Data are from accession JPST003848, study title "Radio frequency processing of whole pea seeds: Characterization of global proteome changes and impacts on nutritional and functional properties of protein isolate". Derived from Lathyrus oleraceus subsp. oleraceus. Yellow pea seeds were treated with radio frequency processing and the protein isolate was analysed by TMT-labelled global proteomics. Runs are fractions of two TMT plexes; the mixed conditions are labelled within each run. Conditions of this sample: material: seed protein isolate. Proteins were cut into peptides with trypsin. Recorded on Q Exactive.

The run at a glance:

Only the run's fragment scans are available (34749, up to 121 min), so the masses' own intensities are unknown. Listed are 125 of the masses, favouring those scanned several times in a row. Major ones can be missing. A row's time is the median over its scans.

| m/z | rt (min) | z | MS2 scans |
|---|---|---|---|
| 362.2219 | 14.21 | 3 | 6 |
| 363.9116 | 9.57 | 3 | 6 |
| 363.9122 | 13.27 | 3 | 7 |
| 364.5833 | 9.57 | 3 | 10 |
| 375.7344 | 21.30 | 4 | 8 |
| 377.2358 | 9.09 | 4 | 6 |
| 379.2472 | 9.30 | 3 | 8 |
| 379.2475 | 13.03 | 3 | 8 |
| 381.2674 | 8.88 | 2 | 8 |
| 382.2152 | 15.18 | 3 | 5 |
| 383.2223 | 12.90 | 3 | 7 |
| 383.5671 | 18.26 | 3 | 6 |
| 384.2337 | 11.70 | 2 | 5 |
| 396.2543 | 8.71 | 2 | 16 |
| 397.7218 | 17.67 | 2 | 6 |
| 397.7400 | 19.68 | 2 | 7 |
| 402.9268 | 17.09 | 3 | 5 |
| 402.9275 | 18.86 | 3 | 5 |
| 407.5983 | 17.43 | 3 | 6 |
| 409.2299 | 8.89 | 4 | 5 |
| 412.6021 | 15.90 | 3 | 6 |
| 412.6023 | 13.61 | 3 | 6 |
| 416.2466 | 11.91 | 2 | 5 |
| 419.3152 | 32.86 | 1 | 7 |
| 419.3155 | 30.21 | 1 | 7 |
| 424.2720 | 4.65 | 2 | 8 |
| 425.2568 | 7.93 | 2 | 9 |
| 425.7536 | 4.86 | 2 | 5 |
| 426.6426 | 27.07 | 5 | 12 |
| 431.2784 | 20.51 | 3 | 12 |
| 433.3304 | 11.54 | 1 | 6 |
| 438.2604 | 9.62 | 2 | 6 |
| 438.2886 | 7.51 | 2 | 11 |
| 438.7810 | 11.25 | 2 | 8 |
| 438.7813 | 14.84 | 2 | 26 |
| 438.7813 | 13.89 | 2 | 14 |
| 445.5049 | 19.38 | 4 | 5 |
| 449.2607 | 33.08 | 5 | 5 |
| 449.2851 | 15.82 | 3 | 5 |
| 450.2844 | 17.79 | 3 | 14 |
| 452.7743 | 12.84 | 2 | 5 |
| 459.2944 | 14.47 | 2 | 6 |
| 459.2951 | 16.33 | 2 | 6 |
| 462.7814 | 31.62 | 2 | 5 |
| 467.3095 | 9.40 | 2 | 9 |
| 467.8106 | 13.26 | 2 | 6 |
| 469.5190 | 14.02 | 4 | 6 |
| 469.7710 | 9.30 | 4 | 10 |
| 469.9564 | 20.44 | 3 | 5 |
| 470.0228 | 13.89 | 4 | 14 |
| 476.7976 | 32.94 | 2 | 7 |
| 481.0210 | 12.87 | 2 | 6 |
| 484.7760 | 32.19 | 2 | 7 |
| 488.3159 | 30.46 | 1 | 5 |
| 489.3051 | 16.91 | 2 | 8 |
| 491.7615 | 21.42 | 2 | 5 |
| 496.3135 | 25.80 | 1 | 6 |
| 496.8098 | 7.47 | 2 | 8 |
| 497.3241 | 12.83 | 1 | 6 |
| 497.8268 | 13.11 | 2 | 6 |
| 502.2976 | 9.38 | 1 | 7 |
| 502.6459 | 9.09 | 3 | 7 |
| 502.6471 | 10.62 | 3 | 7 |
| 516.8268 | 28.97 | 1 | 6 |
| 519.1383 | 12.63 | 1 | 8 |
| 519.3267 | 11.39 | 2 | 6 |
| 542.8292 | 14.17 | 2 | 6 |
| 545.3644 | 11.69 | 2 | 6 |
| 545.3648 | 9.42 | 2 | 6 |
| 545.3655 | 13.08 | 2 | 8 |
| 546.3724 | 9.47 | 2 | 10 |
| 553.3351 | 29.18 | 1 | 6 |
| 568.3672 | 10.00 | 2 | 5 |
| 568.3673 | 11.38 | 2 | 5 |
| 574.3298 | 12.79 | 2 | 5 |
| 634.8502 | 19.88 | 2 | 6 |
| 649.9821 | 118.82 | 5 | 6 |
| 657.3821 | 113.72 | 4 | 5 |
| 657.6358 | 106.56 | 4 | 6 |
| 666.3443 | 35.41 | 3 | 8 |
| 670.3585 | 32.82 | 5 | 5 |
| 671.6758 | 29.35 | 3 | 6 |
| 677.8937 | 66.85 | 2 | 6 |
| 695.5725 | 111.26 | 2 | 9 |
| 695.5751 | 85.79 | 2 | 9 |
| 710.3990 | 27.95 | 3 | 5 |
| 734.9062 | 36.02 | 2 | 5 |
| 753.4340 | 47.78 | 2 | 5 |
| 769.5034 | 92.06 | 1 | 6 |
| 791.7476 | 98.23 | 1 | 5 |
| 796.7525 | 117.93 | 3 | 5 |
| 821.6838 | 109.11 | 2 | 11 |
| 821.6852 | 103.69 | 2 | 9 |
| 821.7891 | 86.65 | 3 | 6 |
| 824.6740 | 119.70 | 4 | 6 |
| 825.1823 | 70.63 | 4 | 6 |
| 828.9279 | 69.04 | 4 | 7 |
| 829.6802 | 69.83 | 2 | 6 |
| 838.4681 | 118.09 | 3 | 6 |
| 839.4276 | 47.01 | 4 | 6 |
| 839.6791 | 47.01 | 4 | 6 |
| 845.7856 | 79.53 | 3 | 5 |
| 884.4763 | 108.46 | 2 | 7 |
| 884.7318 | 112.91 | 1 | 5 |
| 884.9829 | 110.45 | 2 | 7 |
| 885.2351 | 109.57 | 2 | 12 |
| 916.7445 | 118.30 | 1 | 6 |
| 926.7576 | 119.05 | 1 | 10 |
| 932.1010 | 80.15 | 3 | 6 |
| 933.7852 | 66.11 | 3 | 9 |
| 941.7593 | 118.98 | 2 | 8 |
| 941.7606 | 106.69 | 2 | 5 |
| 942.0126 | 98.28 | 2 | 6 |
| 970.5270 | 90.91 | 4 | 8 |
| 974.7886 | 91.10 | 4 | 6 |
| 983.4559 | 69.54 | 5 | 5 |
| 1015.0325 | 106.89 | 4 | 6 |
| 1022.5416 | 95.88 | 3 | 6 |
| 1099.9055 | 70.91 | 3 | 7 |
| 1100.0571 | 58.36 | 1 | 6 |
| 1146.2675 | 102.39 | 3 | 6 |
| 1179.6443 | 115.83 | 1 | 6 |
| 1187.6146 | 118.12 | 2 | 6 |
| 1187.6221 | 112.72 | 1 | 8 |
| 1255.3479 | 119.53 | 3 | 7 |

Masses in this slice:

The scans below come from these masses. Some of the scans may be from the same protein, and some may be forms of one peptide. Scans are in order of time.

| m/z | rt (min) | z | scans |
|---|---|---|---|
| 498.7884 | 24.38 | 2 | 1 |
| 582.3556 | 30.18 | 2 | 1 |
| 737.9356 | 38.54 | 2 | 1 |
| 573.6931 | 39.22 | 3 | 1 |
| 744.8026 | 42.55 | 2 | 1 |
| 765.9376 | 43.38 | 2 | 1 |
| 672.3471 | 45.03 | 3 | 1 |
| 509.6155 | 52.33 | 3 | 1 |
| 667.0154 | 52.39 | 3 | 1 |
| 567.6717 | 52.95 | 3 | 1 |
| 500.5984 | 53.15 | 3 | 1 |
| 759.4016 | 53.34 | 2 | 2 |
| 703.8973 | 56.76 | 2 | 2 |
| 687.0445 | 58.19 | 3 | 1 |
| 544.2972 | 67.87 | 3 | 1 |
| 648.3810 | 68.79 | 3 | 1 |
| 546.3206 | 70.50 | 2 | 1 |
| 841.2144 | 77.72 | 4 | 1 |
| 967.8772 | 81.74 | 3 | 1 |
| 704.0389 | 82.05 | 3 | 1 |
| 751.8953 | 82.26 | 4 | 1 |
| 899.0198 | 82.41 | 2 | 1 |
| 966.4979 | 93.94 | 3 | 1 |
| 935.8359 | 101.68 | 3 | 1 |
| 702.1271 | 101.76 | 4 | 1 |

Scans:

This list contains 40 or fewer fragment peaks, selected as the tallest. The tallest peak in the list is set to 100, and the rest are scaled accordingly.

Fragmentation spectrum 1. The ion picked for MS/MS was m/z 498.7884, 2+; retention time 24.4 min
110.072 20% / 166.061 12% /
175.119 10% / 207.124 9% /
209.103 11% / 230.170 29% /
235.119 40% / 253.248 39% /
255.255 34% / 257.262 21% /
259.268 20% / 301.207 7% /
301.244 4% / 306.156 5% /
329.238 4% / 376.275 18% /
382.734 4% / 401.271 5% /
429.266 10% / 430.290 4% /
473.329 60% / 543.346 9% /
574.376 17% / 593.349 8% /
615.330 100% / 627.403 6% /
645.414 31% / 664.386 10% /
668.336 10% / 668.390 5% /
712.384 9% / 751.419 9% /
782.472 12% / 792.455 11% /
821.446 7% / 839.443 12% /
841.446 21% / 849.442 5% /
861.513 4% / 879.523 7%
Best match: [TMT6plex]-VTYASAR
Assignment confidence: high, 90%
Assignments:
y1: 175.119
tag ion: 230.170
a1: 301.244
b1: 329.238
b2: 430.290
b3: 593.349
b4: 664.386
y6: 668.336
b5: 751.419

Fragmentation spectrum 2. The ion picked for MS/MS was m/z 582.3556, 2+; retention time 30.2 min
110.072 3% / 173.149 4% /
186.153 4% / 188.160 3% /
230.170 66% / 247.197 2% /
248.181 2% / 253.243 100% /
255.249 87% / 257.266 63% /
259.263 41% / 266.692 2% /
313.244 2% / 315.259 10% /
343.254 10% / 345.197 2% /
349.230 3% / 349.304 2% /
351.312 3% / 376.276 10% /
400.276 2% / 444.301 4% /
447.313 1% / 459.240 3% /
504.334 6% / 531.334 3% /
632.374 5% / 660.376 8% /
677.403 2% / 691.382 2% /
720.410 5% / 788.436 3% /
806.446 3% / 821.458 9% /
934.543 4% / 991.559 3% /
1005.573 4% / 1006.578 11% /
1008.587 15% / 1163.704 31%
Best match: [TMT6plex]-ITESAGK[TMT6plex]
Assignment confidence: high, 90%
Assignments:
tag ion: 230.170
a1: 315.259
b1: 343.254
y1: 376.276
b2: 444.301
y3: 504.334
b4: 660.376
y5: 720.410
b6: 788.436
y6: 821.458
precursor: 1163.704

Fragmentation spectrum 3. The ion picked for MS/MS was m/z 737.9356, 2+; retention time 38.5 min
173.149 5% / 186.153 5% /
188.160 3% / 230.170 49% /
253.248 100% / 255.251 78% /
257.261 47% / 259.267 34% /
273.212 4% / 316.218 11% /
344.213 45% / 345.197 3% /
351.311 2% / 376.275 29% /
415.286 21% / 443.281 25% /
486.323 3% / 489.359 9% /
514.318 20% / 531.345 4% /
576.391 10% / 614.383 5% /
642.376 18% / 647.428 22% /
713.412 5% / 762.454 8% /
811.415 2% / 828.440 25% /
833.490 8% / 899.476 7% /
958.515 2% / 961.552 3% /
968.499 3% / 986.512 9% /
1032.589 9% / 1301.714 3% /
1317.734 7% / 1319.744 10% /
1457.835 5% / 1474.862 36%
Best match: [TMT6plex]-NVAQADASIK[TMT6plex]
Assignment confidence: very high, 99%
Assignments:
tag ion: 230.170
a1: 316.218
b1: 344.213
y1: 376.275
a2: 415.286
b2: 443.281
a3: 486.323
y2: 489.359
b3: 514.318
y3: 576.391
a4: 614.383
b4: 642.376
y4: 647.428
b5: 713.412
y5: 762.454
b6-NH3: 811.415
b6: 828.440
y6: 833.490
b7: 899.476
a8: 958.515
y7: 961.552
b8-H2O: 968.499
b8: 986.512
y8: 1032.589
precursor: 1474.862

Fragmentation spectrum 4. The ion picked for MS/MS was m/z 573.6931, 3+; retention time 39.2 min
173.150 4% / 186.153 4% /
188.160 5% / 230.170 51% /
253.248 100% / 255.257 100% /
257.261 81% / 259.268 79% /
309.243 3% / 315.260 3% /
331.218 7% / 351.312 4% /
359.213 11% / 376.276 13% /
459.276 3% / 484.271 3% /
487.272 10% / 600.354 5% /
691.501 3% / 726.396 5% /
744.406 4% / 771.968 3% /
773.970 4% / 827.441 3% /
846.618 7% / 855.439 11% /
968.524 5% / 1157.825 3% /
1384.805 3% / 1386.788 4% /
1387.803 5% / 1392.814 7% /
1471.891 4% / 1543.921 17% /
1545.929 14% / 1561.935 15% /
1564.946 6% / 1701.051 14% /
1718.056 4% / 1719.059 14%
Best match: [TMT6plex]-TEVAGGELK[TMT6plex]K[TMT6plex]
Assignment confidence: moderate, 70%
Assignments:
tag ion: 230.170
b1: 331.218
y1: 376.276
b6-H2O: 726.396
b6: 744.406
y3: 846.618
b7-H2O: 855.439
b8-H2O: 968.524
precursor: 1719.059

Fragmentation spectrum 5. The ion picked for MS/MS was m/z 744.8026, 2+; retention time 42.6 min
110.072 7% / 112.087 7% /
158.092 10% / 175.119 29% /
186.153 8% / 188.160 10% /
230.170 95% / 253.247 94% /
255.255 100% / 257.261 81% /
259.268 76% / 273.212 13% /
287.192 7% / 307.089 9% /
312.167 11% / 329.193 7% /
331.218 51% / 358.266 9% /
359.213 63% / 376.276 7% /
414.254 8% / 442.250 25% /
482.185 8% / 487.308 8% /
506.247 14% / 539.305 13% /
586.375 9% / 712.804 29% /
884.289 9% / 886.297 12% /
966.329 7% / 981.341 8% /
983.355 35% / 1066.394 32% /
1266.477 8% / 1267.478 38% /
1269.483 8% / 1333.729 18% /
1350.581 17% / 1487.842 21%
Best match: [+229.1629]-EM[+15.9949]PPC[+45.9877]GTSAC[+45.9877]R
Assignment confidence: high, 90%
Assignments:
R-NH3 immonium: 112.087
y1-NH3: 158.092
y1: 175.119
tag ion: 230.170
y2-NH3: 307.089
a1: 331.218
b1: 359.213
b2-CH4SO: 442.250
y4: 482.185
b2: 506.247
b3-CH4SO: 539.305
precursor-CH4SO++: 712.804
y8: 886.297
y9-NH3: 966.329
y9: 983.355
y10-CH4SO: 1066.394

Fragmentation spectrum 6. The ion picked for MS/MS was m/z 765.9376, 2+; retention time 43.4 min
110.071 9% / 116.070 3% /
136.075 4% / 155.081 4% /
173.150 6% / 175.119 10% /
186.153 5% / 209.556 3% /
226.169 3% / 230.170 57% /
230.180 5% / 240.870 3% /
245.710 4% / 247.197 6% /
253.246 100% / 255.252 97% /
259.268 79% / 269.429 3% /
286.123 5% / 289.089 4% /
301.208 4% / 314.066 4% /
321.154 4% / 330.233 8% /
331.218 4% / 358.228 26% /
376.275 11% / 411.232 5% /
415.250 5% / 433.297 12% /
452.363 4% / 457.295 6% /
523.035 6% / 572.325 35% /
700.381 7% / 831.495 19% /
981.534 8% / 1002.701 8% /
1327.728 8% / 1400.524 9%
Best match: [TMT6plex]-QVDQPGMIGK[TMT6plex]
Assignment confidence: very high, 99%
Assignments:
tag ion: 230.170
int. PGM: 286.123
a1: 330.233
b1: 358.228
y1: 376.275
y2: 433.297
b2: 457.295
b3: 572.325
b4: 700.381
y6: 831.495

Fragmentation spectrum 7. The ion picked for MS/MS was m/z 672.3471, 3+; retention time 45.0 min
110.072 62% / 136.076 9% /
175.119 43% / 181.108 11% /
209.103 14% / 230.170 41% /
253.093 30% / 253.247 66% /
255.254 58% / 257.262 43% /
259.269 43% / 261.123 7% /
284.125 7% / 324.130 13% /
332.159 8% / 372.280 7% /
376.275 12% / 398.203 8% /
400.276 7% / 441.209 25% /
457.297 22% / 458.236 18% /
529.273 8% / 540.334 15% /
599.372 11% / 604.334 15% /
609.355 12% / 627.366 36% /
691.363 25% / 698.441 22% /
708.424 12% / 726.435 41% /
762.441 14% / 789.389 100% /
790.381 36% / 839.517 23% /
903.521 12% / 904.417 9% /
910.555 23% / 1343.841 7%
Best match: [TMT6plex]-GLGM[Oxidation]SVIAHDPYAPADR
Assignment confidence: very high, 99%
Assignments:
H immonium: 110.072
Y immonium: 136.076
y1: 175.119
tag ion: 230.170
int. PAD: 284.125
int. AHD: 324.130
int. PYA: 332.159
a2: 372.280
b2: 400.276
y4-NH3: 441.209
b3: 457.297
y4: 458.236
y5: 529.273
b4-CH4SO: 540.334
b4: 604.334
b5-CH4SO: 627.366
b5: 691.363
b6-CH4SO: 726.435
y7: 789.389
b7-CH4SO: 839.517
b7: 903.521
y8: 904.417
b8-CH4SO: 910.555

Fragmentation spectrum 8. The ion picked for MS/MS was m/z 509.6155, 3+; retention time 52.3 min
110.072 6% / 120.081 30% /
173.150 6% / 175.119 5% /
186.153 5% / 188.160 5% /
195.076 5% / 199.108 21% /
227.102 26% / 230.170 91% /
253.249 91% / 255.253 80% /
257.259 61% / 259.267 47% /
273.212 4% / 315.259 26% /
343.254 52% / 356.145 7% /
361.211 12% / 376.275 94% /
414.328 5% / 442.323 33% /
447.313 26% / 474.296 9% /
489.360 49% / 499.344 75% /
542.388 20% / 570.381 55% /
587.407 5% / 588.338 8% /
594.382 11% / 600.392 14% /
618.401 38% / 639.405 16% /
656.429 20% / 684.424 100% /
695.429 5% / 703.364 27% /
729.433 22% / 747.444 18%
Best match: [TMT6plex]-MLNDETFAK[TMT6plex]
Assignment confidence: very high, 99%
Assignments:
F immonium: 120.081
tag ion: 230.170
b1: 361.211
y1: 376.275
y2: 447.313
b2: 474.296
b3: 588.338
y3: 594.382
y4: 695.429
b4: 703.364
Likely interfering peptide: [TMT6plex]-IVGANPEELK[TMT6plex]/3 at m/z 509.98, with b2 442.323, y2 489.360, b3 499.344, b4 570.381, y3 618.401, b5 684.424, y4 747.444

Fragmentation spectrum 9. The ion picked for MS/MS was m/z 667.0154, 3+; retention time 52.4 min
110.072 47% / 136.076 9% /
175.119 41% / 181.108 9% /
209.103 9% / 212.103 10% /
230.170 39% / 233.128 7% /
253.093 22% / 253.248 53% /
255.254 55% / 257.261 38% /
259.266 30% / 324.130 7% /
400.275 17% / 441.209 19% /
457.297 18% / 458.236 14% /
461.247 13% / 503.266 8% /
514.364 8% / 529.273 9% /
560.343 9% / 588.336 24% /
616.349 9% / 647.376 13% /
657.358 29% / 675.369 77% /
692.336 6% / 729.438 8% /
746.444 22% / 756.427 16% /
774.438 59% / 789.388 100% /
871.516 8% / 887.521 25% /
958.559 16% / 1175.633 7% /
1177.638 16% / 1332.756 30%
Compared with scan 7, the neutral mass is about 16.00 Da lighter. The peaks in common include scan 7's b2, b3, y1, y4, y5 and y7. Moved by the same mass: that scan's b4 to 588.336, b5 to 675.369, b7 to 887.521.
Best match: [TMT6plex]-GLGMSVIAHDPYAPADR
Assignment confidence: very high, 99%
Assignments:
H immonium: 110.072
Y immonium: 136.076
y1: 175.119
int. AH-CO: 181.108
int. AH: 209.103
tag ion: 230.170
int. HD: 253.093
int. AHD: 324.130
b2: 400.275
y4-NH3: 441.209
b3: 457.297
y4: 458.236
y5: 529.273
a4: 560.343
b4: 588.336
a5: 647.376
b5-H2O: 657.358
b5: 675.369
y6: 692.336
a6: 746.444
b6-H2O: 756.427
b6: 774.438
y7: 789.388
b7: 887.521
b8: 958.559

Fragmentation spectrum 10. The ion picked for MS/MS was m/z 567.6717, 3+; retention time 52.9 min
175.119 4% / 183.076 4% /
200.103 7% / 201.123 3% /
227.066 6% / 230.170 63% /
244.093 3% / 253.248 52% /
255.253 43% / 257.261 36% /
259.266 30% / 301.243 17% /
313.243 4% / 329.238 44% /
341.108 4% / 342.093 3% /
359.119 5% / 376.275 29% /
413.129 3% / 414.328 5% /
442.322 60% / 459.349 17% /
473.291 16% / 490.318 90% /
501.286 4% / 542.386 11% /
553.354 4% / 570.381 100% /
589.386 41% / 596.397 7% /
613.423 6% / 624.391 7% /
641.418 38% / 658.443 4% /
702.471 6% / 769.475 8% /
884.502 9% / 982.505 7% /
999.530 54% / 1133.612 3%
Best match: [TMT6plex]-VLQAQDDLVNK[TMT6plex]
Assignment confidence: very high, 99%
Assignments:
int. QA: 200.103
tag ion: 230.170
int. QD: 244.093
a1: 301.243
b1: 329.238
int. QDD: 359.119
y1: 376.275
a2: 414.328
b2: 442.322
y2-NH3: 473.291
y2: 490.318
a3: 542.386
b3-NH3: 553.354
b3: 570.381
y3: 589.386
a4: 613.423
b4-NH3: 624.391
b4: 641.418
y4: 702.471
b5: 769.475
b6: 884.502
b7-NH3: 982.505
b7: 999.530

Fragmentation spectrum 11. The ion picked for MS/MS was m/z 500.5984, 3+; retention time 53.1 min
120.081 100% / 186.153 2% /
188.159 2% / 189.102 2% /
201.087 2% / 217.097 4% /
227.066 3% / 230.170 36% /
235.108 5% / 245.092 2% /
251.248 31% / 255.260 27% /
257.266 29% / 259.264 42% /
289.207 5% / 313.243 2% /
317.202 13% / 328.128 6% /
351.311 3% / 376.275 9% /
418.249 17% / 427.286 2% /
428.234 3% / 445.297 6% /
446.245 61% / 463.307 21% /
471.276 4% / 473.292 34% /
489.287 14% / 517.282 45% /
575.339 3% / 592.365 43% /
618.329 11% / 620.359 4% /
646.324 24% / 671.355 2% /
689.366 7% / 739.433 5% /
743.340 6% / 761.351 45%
Best match: [TMT6plex]-SEAEDFFS[Dehydrated]K[TMT6plex]
Assignment confidence: high, 85%
Assignments:
F immonium: 120.081
int. FS[Dehydrated]-CO: 189.102
int. EA: 201.087
int. FS[Dehydrated]: 217.097
tag ion: 230.170
a1: 289.207
b1: 317.202
y1: 376.275
a2: 418.249
y2-H2O: 427.286
b2-H2O: 428.234
y2: 445.297
b2: 446.245
a3: 489.287
b3: 517.282
y3-NH3: 575.339
y3: 592.365
a4: 618.329
b4: 646.324
y4: 739.433
b5-H2O: 743.340
b5: 761.351

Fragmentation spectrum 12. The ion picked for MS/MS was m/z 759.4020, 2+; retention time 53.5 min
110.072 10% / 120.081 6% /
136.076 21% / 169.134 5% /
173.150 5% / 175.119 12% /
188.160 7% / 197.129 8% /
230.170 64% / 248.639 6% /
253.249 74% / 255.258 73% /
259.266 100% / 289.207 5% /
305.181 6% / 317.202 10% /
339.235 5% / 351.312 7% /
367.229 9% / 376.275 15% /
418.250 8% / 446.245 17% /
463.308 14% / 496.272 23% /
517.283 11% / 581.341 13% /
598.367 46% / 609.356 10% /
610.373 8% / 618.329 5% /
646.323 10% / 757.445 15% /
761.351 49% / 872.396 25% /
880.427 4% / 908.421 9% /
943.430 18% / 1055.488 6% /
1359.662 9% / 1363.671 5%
Relative to scan 11, the neutral mass is about 18.02 Da heavier. Recurring here: scan 11's b1, b2, b3, b4, b5 and y1. Moved by the same mass: scan 11's y2 to 463.308, y3 to 610.373, y4 to 757.445.
Best match: [TMT6plex]-SEAEDFFSK[TMT6plex]
Assignment confidence: very high, 99%
Assignments:
F immonium: 120.081
tag ion: 230.170
a1: 289.207
b1: 317.202
y1: 376.275
a2: 418.250
b2: 446.245
y2: 463.308
b3: 517.283
y3: 610.373
a4: 618.329
b4: 646.323
y4: 757.445
b5: 761.351
a6: 880.427
b6: 908.421
b7: 1055.488

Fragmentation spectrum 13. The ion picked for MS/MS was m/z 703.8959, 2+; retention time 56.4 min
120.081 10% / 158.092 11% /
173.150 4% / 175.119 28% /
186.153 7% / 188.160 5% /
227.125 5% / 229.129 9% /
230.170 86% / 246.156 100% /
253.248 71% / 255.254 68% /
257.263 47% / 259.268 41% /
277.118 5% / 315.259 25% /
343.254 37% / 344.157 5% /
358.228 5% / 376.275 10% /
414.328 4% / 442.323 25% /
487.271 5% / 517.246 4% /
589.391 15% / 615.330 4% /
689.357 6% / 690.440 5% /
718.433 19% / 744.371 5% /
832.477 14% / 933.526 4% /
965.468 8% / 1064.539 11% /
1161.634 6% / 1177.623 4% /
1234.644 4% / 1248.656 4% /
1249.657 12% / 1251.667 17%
Best match: [TMT6plex]-IVFENTLDAR
Assignment confidence: very high, 99%
Assignments:
F immonium: 120.081
y1-NH3: 158.092
y1: 175.119
y2-NH3: 229.129
tag ion: 230.170
y2: 246.156
int. FE: 277.118
a1: 315.259
b1: 343.254
y3-NH3: 344.157
a2: 414.328
b2: 442.323
b3: 589.391
y6: 689.357
a4: 690.440
b4: 718.433
b5: 832.477
b6: 933.526
y8: 965.468
y9: 1064.539
b8: 1161.634

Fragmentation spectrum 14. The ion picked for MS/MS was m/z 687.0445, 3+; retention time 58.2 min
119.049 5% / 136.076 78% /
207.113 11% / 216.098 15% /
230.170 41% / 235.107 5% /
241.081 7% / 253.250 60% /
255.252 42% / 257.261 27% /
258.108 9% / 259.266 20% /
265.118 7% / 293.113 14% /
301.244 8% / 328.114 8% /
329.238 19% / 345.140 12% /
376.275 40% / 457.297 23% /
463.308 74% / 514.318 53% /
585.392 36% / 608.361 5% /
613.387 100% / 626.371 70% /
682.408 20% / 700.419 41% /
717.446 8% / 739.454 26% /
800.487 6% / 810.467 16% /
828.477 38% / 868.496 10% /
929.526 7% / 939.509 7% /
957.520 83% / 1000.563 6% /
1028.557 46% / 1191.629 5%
Best match: [TMT6plex]-VQGVSQEAYELYSK[TMT6plex]
Assignment confidence: very high, 99%
Assignments:
Y immonium: 136.076
int. AY-CO: 207.113
int. SQ: 216.098
tag ion: 230.170
int. AY: 235.107
int. QE: 258.108
int. YE-CO: 265.118
int. YE: 293.113
a1: 301.244
b1: 329.238
int. SQE: 345.140
y1: 376.275
b2: 457.297
y2: 463.308
b3: 514.318
a4: 585.392
y3-H2O: 608.361
b4: 613.387
y3: 626.371
b5-H2O: 682.408
b5: 700.419
y4: 739.454
a6: 800.487
b6-H2O: 810.467
b6: 828.477
y5: 868.496
a7: 929.526
b7-H2O: 939.509
b7: 957.520
a8: 1000.563
b8: 1028.557
b9: 1191.629

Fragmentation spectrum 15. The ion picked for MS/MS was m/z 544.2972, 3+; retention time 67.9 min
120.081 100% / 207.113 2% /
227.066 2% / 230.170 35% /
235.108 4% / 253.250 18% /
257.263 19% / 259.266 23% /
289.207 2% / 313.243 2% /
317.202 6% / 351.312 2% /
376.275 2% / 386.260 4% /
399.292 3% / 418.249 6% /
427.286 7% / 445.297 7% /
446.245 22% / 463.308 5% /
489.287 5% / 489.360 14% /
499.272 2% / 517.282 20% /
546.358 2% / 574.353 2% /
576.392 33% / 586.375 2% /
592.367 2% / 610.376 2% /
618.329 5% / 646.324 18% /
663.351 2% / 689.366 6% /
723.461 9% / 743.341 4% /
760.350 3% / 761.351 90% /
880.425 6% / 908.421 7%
Relative to scan 12, the neutral mass is about 113.08 Da heavier. Recurring here: that scan's b1, b2, b3, b4, b5 and b6. Moved by the same mass: that scan's y1 to 489.360 (y2 here), y2 to 576.392 (y3 here), y3 to 723.461 (y4 here).
Best match: [TMT6plex]-SEAEDFFSK[TMT6plex]I
Assignment confidence: very high, 99%
Assignments:
F immonium: 120.081
int. FS-CO: 207.113
tag ion: 230.170
int. FS: 235.108
a1: 289.207
b1: 317.202
a2: 418.249
int. SK[TMT6plex]-H2O: 427.286
int. SK[TMT6plex]: 445.297
b2: 446.245
a3: 489.287
y2: 489.360
b3-H2O: 499.272
b3: 517.282
int. FSK[TMT6plex]-H2O: 574.353
y3: 576.392
int. FSK[TMT6plex]: 592.367
a4: 618.329
b4: 646.324
y4: 723.461
b5-H2O: 743.341
b5: 761.351
a6: 880.425
b6: 908.421

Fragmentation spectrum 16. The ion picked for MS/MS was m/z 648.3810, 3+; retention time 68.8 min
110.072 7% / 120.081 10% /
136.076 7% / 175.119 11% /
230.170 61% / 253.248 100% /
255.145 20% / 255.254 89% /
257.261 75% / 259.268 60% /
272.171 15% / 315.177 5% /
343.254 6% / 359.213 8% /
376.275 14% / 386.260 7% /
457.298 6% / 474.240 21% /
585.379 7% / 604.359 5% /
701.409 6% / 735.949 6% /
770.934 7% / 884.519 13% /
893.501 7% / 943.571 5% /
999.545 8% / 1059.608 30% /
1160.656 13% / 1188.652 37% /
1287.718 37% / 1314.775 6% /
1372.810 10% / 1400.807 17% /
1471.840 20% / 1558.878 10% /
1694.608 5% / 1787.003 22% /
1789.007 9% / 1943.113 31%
Best match: [TMT6plex]-EDLK[TMT6plex]DEVLASIPR
Assignment confidence: very high, 99%
Assignments:
y1: 175.119
tag ion: 230.170
y2-NH3: 255.145
y2: 272.171
b1: 359.213
b2: 474.240
b10-H2O++: 770.934
y8: 884.519
y9: 999.545
b5: 1059.608
a6: 1160.656
b6: 1188.652
b7: 1287.718
a8: 1372.810
b8: 1400.807
b9: 1471.840
b10: 1558.878
precursor: 1943.113

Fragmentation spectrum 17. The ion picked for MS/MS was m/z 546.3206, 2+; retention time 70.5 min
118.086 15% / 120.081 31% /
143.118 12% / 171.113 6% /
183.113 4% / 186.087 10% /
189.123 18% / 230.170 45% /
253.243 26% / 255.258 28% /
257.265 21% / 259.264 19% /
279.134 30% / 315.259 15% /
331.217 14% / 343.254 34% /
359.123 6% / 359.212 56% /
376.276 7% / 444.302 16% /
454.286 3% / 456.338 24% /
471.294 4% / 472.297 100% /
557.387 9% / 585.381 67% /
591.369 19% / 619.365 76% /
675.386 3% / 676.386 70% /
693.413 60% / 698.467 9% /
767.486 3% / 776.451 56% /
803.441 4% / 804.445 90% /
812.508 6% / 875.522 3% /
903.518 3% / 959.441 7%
Best match: [TMT6plex]-ELFGQVAV
Assignment confidence: very high, 99%
Assignments:
y1: 118.086
F immonium: 120.081
y2-H2O: 171.113
int. GQ: 186.087
y2: 189.123
tag ion: 230.170
a1: 331.217
b1: 359.212
a2: 444.302
b2-H2O: 454.286
b2: 472.297
a3: 591.369
b3: 619.365
b4: 676.386
a5: 776.451
b5: 804.445
a6: 875.522
b6: 903.518

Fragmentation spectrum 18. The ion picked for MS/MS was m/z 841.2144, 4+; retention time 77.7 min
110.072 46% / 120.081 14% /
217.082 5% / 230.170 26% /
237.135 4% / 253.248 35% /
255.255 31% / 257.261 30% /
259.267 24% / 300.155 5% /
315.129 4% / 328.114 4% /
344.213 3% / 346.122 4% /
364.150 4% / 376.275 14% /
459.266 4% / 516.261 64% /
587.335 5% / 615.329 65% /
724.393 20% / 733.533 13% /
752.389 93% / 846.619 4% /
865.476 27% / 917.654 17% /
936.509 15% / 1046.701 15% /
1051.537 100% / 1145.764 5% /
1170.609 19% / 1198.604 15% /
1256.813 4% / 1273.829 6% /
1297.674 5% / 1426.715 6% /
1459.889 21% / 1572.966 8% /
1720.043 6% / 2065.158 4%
Best match: [TMT6plex]-NGDVHLADFVESEFLGEQVEAIK[TMT6plex]K[TMT6plex]
Assignment confidence: very high, 99%
Assignments:
H immonium: 110.072
F immonium: 120.081
int. ES: 217.082
tag ion: 230.170
int. VH: 237.135
int. LAD: 300.155
int. GEQ: 315.129
int. ESE-H2O: 328.114
b1: 344.213
int. ESE: 346.122
int. SEF: 364.150
y1: 376.275
b3: 516.261
a4: 587.335
b4: 615.329
a5: 724.393
y2: 733.533
b5: 752.389
y3: 846.619
b6: 865.476
y4: 917.654
b7: 936.509
y5: 1046.701
b8: 1051.537
y6: 1145.764
a9: 1170.609
b9: 1198.604
y7: 1273.829
b10: 1297.674
b11: 1426.715
y9: 1459.889
y10: 1572.966
y11: 1720.043
y14: 2065.158

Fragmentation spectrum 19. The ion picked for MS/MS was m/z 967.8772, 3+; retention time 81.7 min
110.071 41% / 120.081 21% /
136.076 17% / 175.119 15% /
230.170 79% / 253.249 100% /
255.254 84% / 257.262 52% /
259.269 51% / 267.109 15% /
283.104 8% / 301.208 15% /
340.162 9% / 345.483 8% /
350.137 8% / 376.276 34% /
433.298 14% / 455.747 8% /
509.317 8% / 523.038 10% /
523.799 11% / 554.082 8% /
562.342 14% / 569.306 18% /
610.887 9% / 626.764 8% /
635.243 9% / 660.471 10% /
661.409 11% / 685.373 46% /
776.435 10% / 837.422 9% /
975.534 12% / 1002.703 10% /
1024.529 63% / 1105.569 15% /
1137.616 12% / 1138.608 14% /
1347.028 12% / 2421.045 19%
Best match: [TMT6plex]-APEGTPAGGGLLVVIVHEAQDVEGK[TMT6plex]
Assignment confidence: high, 90%
Assignments:
H immonium: 110.071
tag ion: 230.170
b1: 301.208
int. PAGGG: 340.162
y1: 376.276
y2: 433.298
y3: 562.342
y4: 661.409
b5: 685.373
y5: 776.435
y7: 975.534
b10: 1024.529
b11: 1137.616

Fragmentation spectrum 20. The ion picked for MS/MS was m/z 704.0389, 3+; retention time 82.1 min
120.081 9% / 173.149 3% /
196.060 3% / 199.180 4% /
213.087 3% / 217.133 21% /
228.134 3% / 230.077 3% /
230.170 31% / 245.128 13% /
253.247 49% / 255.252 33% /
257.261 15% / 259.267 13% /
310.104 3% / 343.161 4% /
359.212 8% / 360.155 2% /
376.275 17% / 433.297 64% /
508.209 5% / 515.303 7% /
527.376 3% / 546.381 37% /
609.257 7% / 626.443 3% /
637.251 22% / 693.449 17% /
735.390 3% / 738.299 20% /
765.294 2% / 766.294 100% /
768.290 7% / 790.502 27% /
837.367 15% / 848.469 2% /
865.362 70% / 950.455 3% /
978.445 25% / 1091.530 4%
Best match: [+229.1629]-EC[+45.9877]EEVILNDPFLGK[+229.1629]
Assignment confidence: high, 90%
Assignments:
F immonium: 120.081
int. DP: 213.087
int. PF-CO: 217.133
int. LN: 228.134
int. ND: 230.077
tag ion: 230.170
int. PF: 245.128
int. LND: 343.161
b1: 359.212
int. DPF: 360.155
y1: 376.275
y2: 433.297
b2: 508.209
y3: 546.381
a3: 609.257
b3: 637.251
y4: 693.449
a4: 738.299
b4: 766.294
y5: 790.502
a5: 837.367
b5: 865.362
a6: 950.455
b6: 978.445
b7: 1091.530

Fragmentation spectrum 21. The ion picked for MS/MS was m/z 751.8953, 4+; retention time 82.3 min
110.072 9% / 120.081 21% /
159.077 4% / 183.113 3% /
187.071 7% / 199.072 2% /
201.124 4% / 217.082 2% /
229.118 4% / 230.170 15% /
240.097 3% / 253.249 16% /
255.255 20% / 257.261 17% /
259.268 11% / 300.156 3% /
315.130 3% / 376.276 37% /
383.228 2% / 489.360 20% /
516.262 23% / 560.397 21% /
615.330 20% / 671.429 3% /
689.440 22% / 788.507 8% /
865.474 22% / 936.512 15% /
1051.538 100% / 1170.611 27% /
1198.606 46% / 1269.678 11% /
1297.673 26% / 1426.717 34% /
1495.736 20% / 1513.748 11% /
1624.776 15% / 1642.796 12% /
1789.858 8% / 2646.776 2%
Against scan 18, this peptide measures about 357.28 Da lighter. Shared peaks include that scan's b4, b6, b7, b8, b9, b10, b11 and y1. Moved by the same mass: that scan's y5 to 689.440 (y4 here).
Best match: [TMT6plex]-NGDVHLADFVESEFLGEQVEAIK[TMT6plex]
Assignment confidence: very high, 99%
Assignments:
H immonium: 110.072
F immonium: 120.081
int. AD-CO: 159.077
int. AD: 187.071
int. ES-H2O: 199.072
int. VE-CO: 201.124
int. ES: 217.082
int. VE: 229.118
tag ion: 230.170
int. LAD: 300.156
int. GEQ: 315.130
y1: 376.276
b2-H2O: 383.228
y2: 489.360
b3: 516.262
y3: 560.397
b4: 615.330
y4-H2O: 671.429
y4: 689.440
y5: 788.507
b6: 865.474
b7: 936.512
b8: 1051.538
a9: 1170.611
b9: 1198.606
a10: 1269.678
b10: 1297.673
b11: 1426.717
b12-H2O: 1495.736
b12: 1513.748
b13-H2O: 1624.776
b13: 1642.796
b14: 1789.858

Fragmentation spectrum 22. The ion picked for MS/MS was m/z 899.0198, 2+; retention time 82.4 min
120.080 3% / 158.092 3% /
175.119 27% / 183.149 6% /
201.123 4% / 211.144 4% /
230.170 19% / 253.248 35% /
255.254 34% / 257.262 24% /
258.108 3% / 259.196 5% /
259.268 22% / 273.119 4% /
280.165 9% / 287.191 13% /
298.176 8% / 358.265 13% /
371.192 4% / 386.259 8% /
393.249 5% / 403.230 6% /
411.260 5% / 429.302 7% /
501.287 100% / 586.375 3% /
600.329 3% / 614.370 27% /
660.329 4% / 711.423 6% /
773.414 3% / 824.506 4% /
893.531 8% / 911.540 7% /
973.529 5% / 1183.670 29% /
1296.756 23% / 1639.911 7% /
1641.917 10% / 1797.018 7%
Best match: [TMT6plex]-GVDIPISILGAEIDR
Assignment confidence: very high, 99%
Assignments:
y1-NH3: 158.092
y1: 175.119
int. IP-CO: 183.149
int. IS: 201.123
int. IP: 211.144
tag ion: 230.170
int. GAE: 258.108
a1: 259.196
y2-NH3: 273.119
int. PIS-H2O: 280.165
b1: 287.191
int. PIS: 298.176
a2: 358.265
int. LGAE: 371.192
b2: 386.259
y3: 403.230
int. IPIS: 411.260
b3: 501.287
a4: 586.375
b4: 614.370
y6: 660.329
b5: 711.423
y7: 773.414
b6: 824.506
b7-H2O: 893.531
b7: 911.540
y9: 973.529
y11: 1183.670
y12: 1296.756

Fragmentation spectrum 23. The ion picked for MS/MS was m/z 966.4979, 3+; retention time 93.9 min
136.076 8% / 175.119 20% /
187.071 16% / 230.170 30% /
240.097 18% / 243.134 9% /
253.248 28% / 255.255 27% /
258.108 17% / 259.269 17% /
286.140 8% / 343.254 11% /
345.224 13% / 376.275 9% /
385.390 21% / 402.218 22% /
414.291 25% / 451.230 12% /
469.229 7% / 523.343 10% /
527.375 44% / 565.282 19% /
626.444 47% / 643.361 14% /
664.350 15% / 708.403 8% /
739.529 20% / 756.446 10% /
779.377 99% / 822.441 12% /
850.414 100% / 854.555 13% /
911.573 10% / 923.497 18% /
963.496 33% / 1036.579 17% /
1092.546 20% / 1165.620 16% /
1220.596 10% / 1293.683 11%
Best match: [TMT6plex]-GDYVDAIEQLDGVQELTNSYLGIR
Assignment confidence: very high, 99%
Assignments:
Y immonium: 136.076
y1: 175.119
int. DA: 187.071
tag ion: 230.170
int. EQ-H2O: 240.097
int. IE: 243.134
int. EQ: 258.108
int. VDA: 286.140
y3: 345.224
b2: 402.218
b3: 565.282
b4: 664.350
y6: 708.403
b5: 779.377
y7: 822.441
b6: 850.414
y8: 923.497
b7: 963.496
y9: 1036.579
b8: 1092.546
y10: 1165.620
b9: 1220.596
y11: 1293.683

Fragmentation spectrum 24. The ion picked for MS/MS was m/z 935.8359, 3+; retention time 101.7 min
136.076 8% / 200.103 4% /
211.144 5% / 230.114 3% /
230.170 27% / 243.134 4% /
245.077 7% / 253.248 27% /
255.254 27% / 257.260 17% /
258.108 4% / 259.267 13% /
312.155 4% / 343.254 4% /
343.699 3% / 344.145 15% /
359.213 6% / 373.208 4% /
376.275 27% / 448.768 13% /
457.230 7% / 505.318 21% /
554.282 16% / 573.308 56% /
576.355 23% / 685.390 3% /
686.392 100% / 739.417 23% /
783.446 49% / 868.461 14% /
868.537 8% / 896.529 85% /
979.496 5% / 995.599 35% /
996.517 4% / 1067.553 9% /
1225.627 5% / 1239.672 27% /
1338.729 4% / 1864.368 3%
Best match: [TMT6plex]-EVDLPLVEDVLESAAQEYAEK[TMT6plex]
Assignment confidence: very high, 99%
Assignments:
Y immonium: 136.076
int. AQ: 200.103
int. LP: 211.144
int. SAA: 230.114
tag ion: 230.170
int. LE: 243.134
int. ED: 245.077
int. QE: 258.108
int. VED: 344.145
b1: 359.213
y1: 376.275
int. LVED: 457.230
y2: 505.318
int. PLVED: 554.282
b3: 573.308
y3: 576.355
b4: 686.392
y4: 739.417
b5: 783.446
y5: 868.461
a6: 868.537
b6: 896.529
y6-NH3: 979.496
b7: 995.599
y6: 996.517
y7: 1067.553
y9: 1225.627
b9: 1239.672
b10: 1338.729

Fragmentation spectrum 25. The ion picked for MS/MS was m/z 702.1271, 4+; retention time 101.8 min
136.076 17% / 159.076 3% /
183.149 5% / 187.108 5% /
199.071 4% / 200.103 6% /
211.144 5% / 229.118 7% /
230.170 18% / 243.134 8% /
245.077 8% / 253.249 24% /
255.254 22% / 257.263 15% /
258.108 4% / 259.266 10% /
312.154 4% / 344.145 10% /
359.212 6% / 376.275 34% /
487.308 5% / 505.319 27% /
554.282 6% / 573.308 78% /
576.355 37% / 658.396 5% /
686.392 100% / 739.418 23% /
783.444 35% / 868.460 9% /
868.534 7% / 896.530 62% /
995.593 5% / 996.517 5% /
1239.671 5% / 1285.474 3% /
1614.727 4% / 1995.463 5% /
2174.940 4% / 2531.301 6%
The same neutral mass as scan 24, in a different charge state and at about the same time. Recurring here: that scan's b7, b9, y1, y2, y3, y4, y5 and y6.
Best match: [TMT6plex]-EVDLPLVEDVLESAAQEYAEK[TMT6plex]
Assignment confidence: very high, 99%
Assignments:
Y immonium: 136.076
int. SA: 159.076
int. LP-CO: 183.149
int. AQ: 200.103
int. LP: 211.144
int. DL: 229.118
tag ion: 230.170
int. LE: 243.134
int. ED: 245.077
int. QE: 258.108
int. VED: 344.145
b1: 359.212
y1: 376.275
y2-H2O: 487.308
y2: 505.319
int. PLVED: 554.282
b3: 573.308
y3: 576.355
a4: 658.396
b4: 686.392
y4: 739.418
b5: 783.444
y5: 868.460
a6: 868.534
b6: 896.530
b7: 995.593
y6: 996.517
b9: 1239.671

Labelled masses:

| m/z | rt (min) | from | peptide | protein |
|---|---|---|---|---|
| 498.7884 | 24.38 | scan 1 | [TMT6plex]-VTYASAR | D-3-phosphoglycerate dehydrogenase (A0A9D4WGM7) |
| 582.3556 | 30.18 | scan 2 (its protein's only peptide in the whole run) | [TMT6plex]-ITESAGK[TMT6plex] | Cytochrome B561-related protein (A0A9D4VX54) (rests on one peptide) |
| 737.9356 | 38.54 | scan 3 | [TMT6plex]-NVAQADASIK[TMT6plex] | D-3-phosphoglycerate dehydrogenase (A0A9D4WGM7) |
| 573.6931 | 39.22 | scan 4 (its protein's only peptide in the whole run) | [TMT6plex]-TEVAGGELK[TMT6plex]K[TMT6plex] (uncertain) | Methyltransferase (A0A9D4XAW7), if the peptide is right (rests on one peptide) |
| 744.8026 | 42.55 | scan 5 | [+229.1629]-EM[+15.9949]PPC[+45.9877]GTSAC[+45.9877]R | Albumin-1 A (P62926) |
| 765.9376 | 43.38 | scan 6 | [TMT6plex]-QVDQPGMIGK[TMT6plex] | D-3-phosphoglycerate dehydrogenase (A0A9D4WGM7) |
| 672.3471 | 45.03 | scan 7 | [TMT6plex]-GLGM[Oxidation]SVIAHDPYAPADR | D-3-phosphoglycerate dehydrogenase (A0A9D4WGM7) |
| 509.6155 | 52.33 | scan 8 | [TMT6plex]-MLNDETFAK[TMT6plex] | D-3-phosphoglycerate dehydrogenase (A0A9D4WGM7) |
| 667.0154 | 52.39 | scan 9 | [TMT6plex]-GLGMSVIAHDPYAPADR | D-3-phosphoglycerate dehydrogenase (A0A9D4WGM7) |
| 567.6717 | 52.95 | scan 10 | [TMT6plex]-VLQAQDDLVNK[TMT6plex] | V-type proton ATPase subunit E1 (A0A9D5B8X4) |
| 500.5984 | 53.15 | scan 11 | [TMT6plex]-SEAEDFFS[Dehydrated]K[TMT6plex] | Albumin-1 A (P62926) |
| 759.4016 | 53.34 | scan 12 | [TMT6plex]-SEAEDFFSK[TMT6plex] | Albumin-1 A (P62926) |
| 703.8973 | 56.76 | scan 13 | [TMT6plex]-IVFENTLDAR | V-type proton ATPase subunit E1 (A0A9D5B8X4) |
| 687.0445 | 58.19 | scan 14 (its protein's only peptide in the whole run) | [TMT6plex]-VQGVSQEAYELYSK[TMT6plex] | Protein FATTY ACID EXPORT 3, chloroplastic (A0A9D4XY60) (rests on one peptide) |
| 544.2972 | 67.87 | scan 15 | [TMT6plex]-SEAEDFFSK[TMT6plex]I | Albumin-1 A (P62926) |
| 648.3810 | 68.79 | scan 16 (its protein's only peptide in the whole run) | [TMT6plex]-EDLK[TMT6plex]DEVLASIPR | Nuclear transcription factor Y subunit C-3 (A0A9D4WAJ6) (rests on one peptide) |
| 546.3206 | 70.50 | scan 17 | [TMT6plex]-ELFGQVAV | V-type proton ATPase subunit E1 (A0A9D5B8X4) |
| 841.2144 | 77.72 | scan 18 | [TMT6plex]-NGDVHLADFVESEFLGEQVEAIK[TMT6plex]K[TMT6plex] | Ferritin (A0A9D4Y7B2) |
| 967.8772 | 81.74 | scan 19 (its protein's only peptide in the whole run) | [TMT6plex]-APEGTPAGGGLLVVIVHEAQDVEGK[TMT6plex] | Synaptotagmin-2 (A0A9D4VSB3) (rests on one peptide) |
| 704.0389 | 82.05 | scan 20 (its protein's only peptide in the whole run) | [+229.1629]-EC[+45.9877]EEVILNDPFLGK[+229.1629] | Eukaryotic translation initiation factor 3 subunit E (A0A9D4X241) (rests on one peptide) |
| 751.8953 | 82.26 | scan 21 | [TMT6plex]-NGDVHLADFVESEFLGEQVEAIK[TMT6plex] | Ferritin (A0A9D4Y7B2) |
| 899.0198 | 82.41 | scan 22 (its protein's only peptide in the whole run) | [TMT6plex]-GVDIPISILGAEIDR | Dienelactone hydrolase domain-containing protein (A0A9D4XAN3) (rests on one peptide) |
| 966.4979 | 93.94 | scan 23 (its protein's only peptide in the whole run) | [TMT6plex]-GDYVDAIEQLDGVQELTNSYLGIR | Uncharacterized protein (A0A9D4Y2P2) (rests on one peptide) |
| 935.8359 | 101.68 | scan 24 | [TMT6plex]-EVDLPLVEDVLESAAQEYAEK[TMT6plex] | V-type proton ATPase subunit E1 (A0A9D5B8X4) |
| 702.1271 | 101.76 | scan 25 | [TMT6plex]-EVDLPLVEDVLESAAQEYAEK[TMT6plex] | V-type proton ATPase subunit E1 (A0A9D5B8X4) |

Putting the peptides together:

- Scans 1, 3, 6, 7, 8 and 9: 5 peptides of D-3-phosphoglycerate dehydrogenase (KIW84_065891, A0A9D4WGM7). These scans cover residues 164-173, 210-226, 260-268, 403-409 and 525-534 of its 592 residues.
- Scans 5, 11, 12 and 15: 3 peptides of Albumin-1 A (P62926). These scans cover residues 37-47 and 109-118 of its 130 residues.
- Scans 10, 13, 17, 24 and 25: 4 peptides of V-type proton ATPase subunit E1 (KIW84_025396, A0A9D5B8X4). These scans cover residues 134-144, 189-209, 252-261 and 276-283 of its 283 residues.
- Scans 18 and 21: 2 peptides of Ferritin (KIW84_021039, A0A9D4Y7B2). These scans cover residues 236-259 of its 284 residues.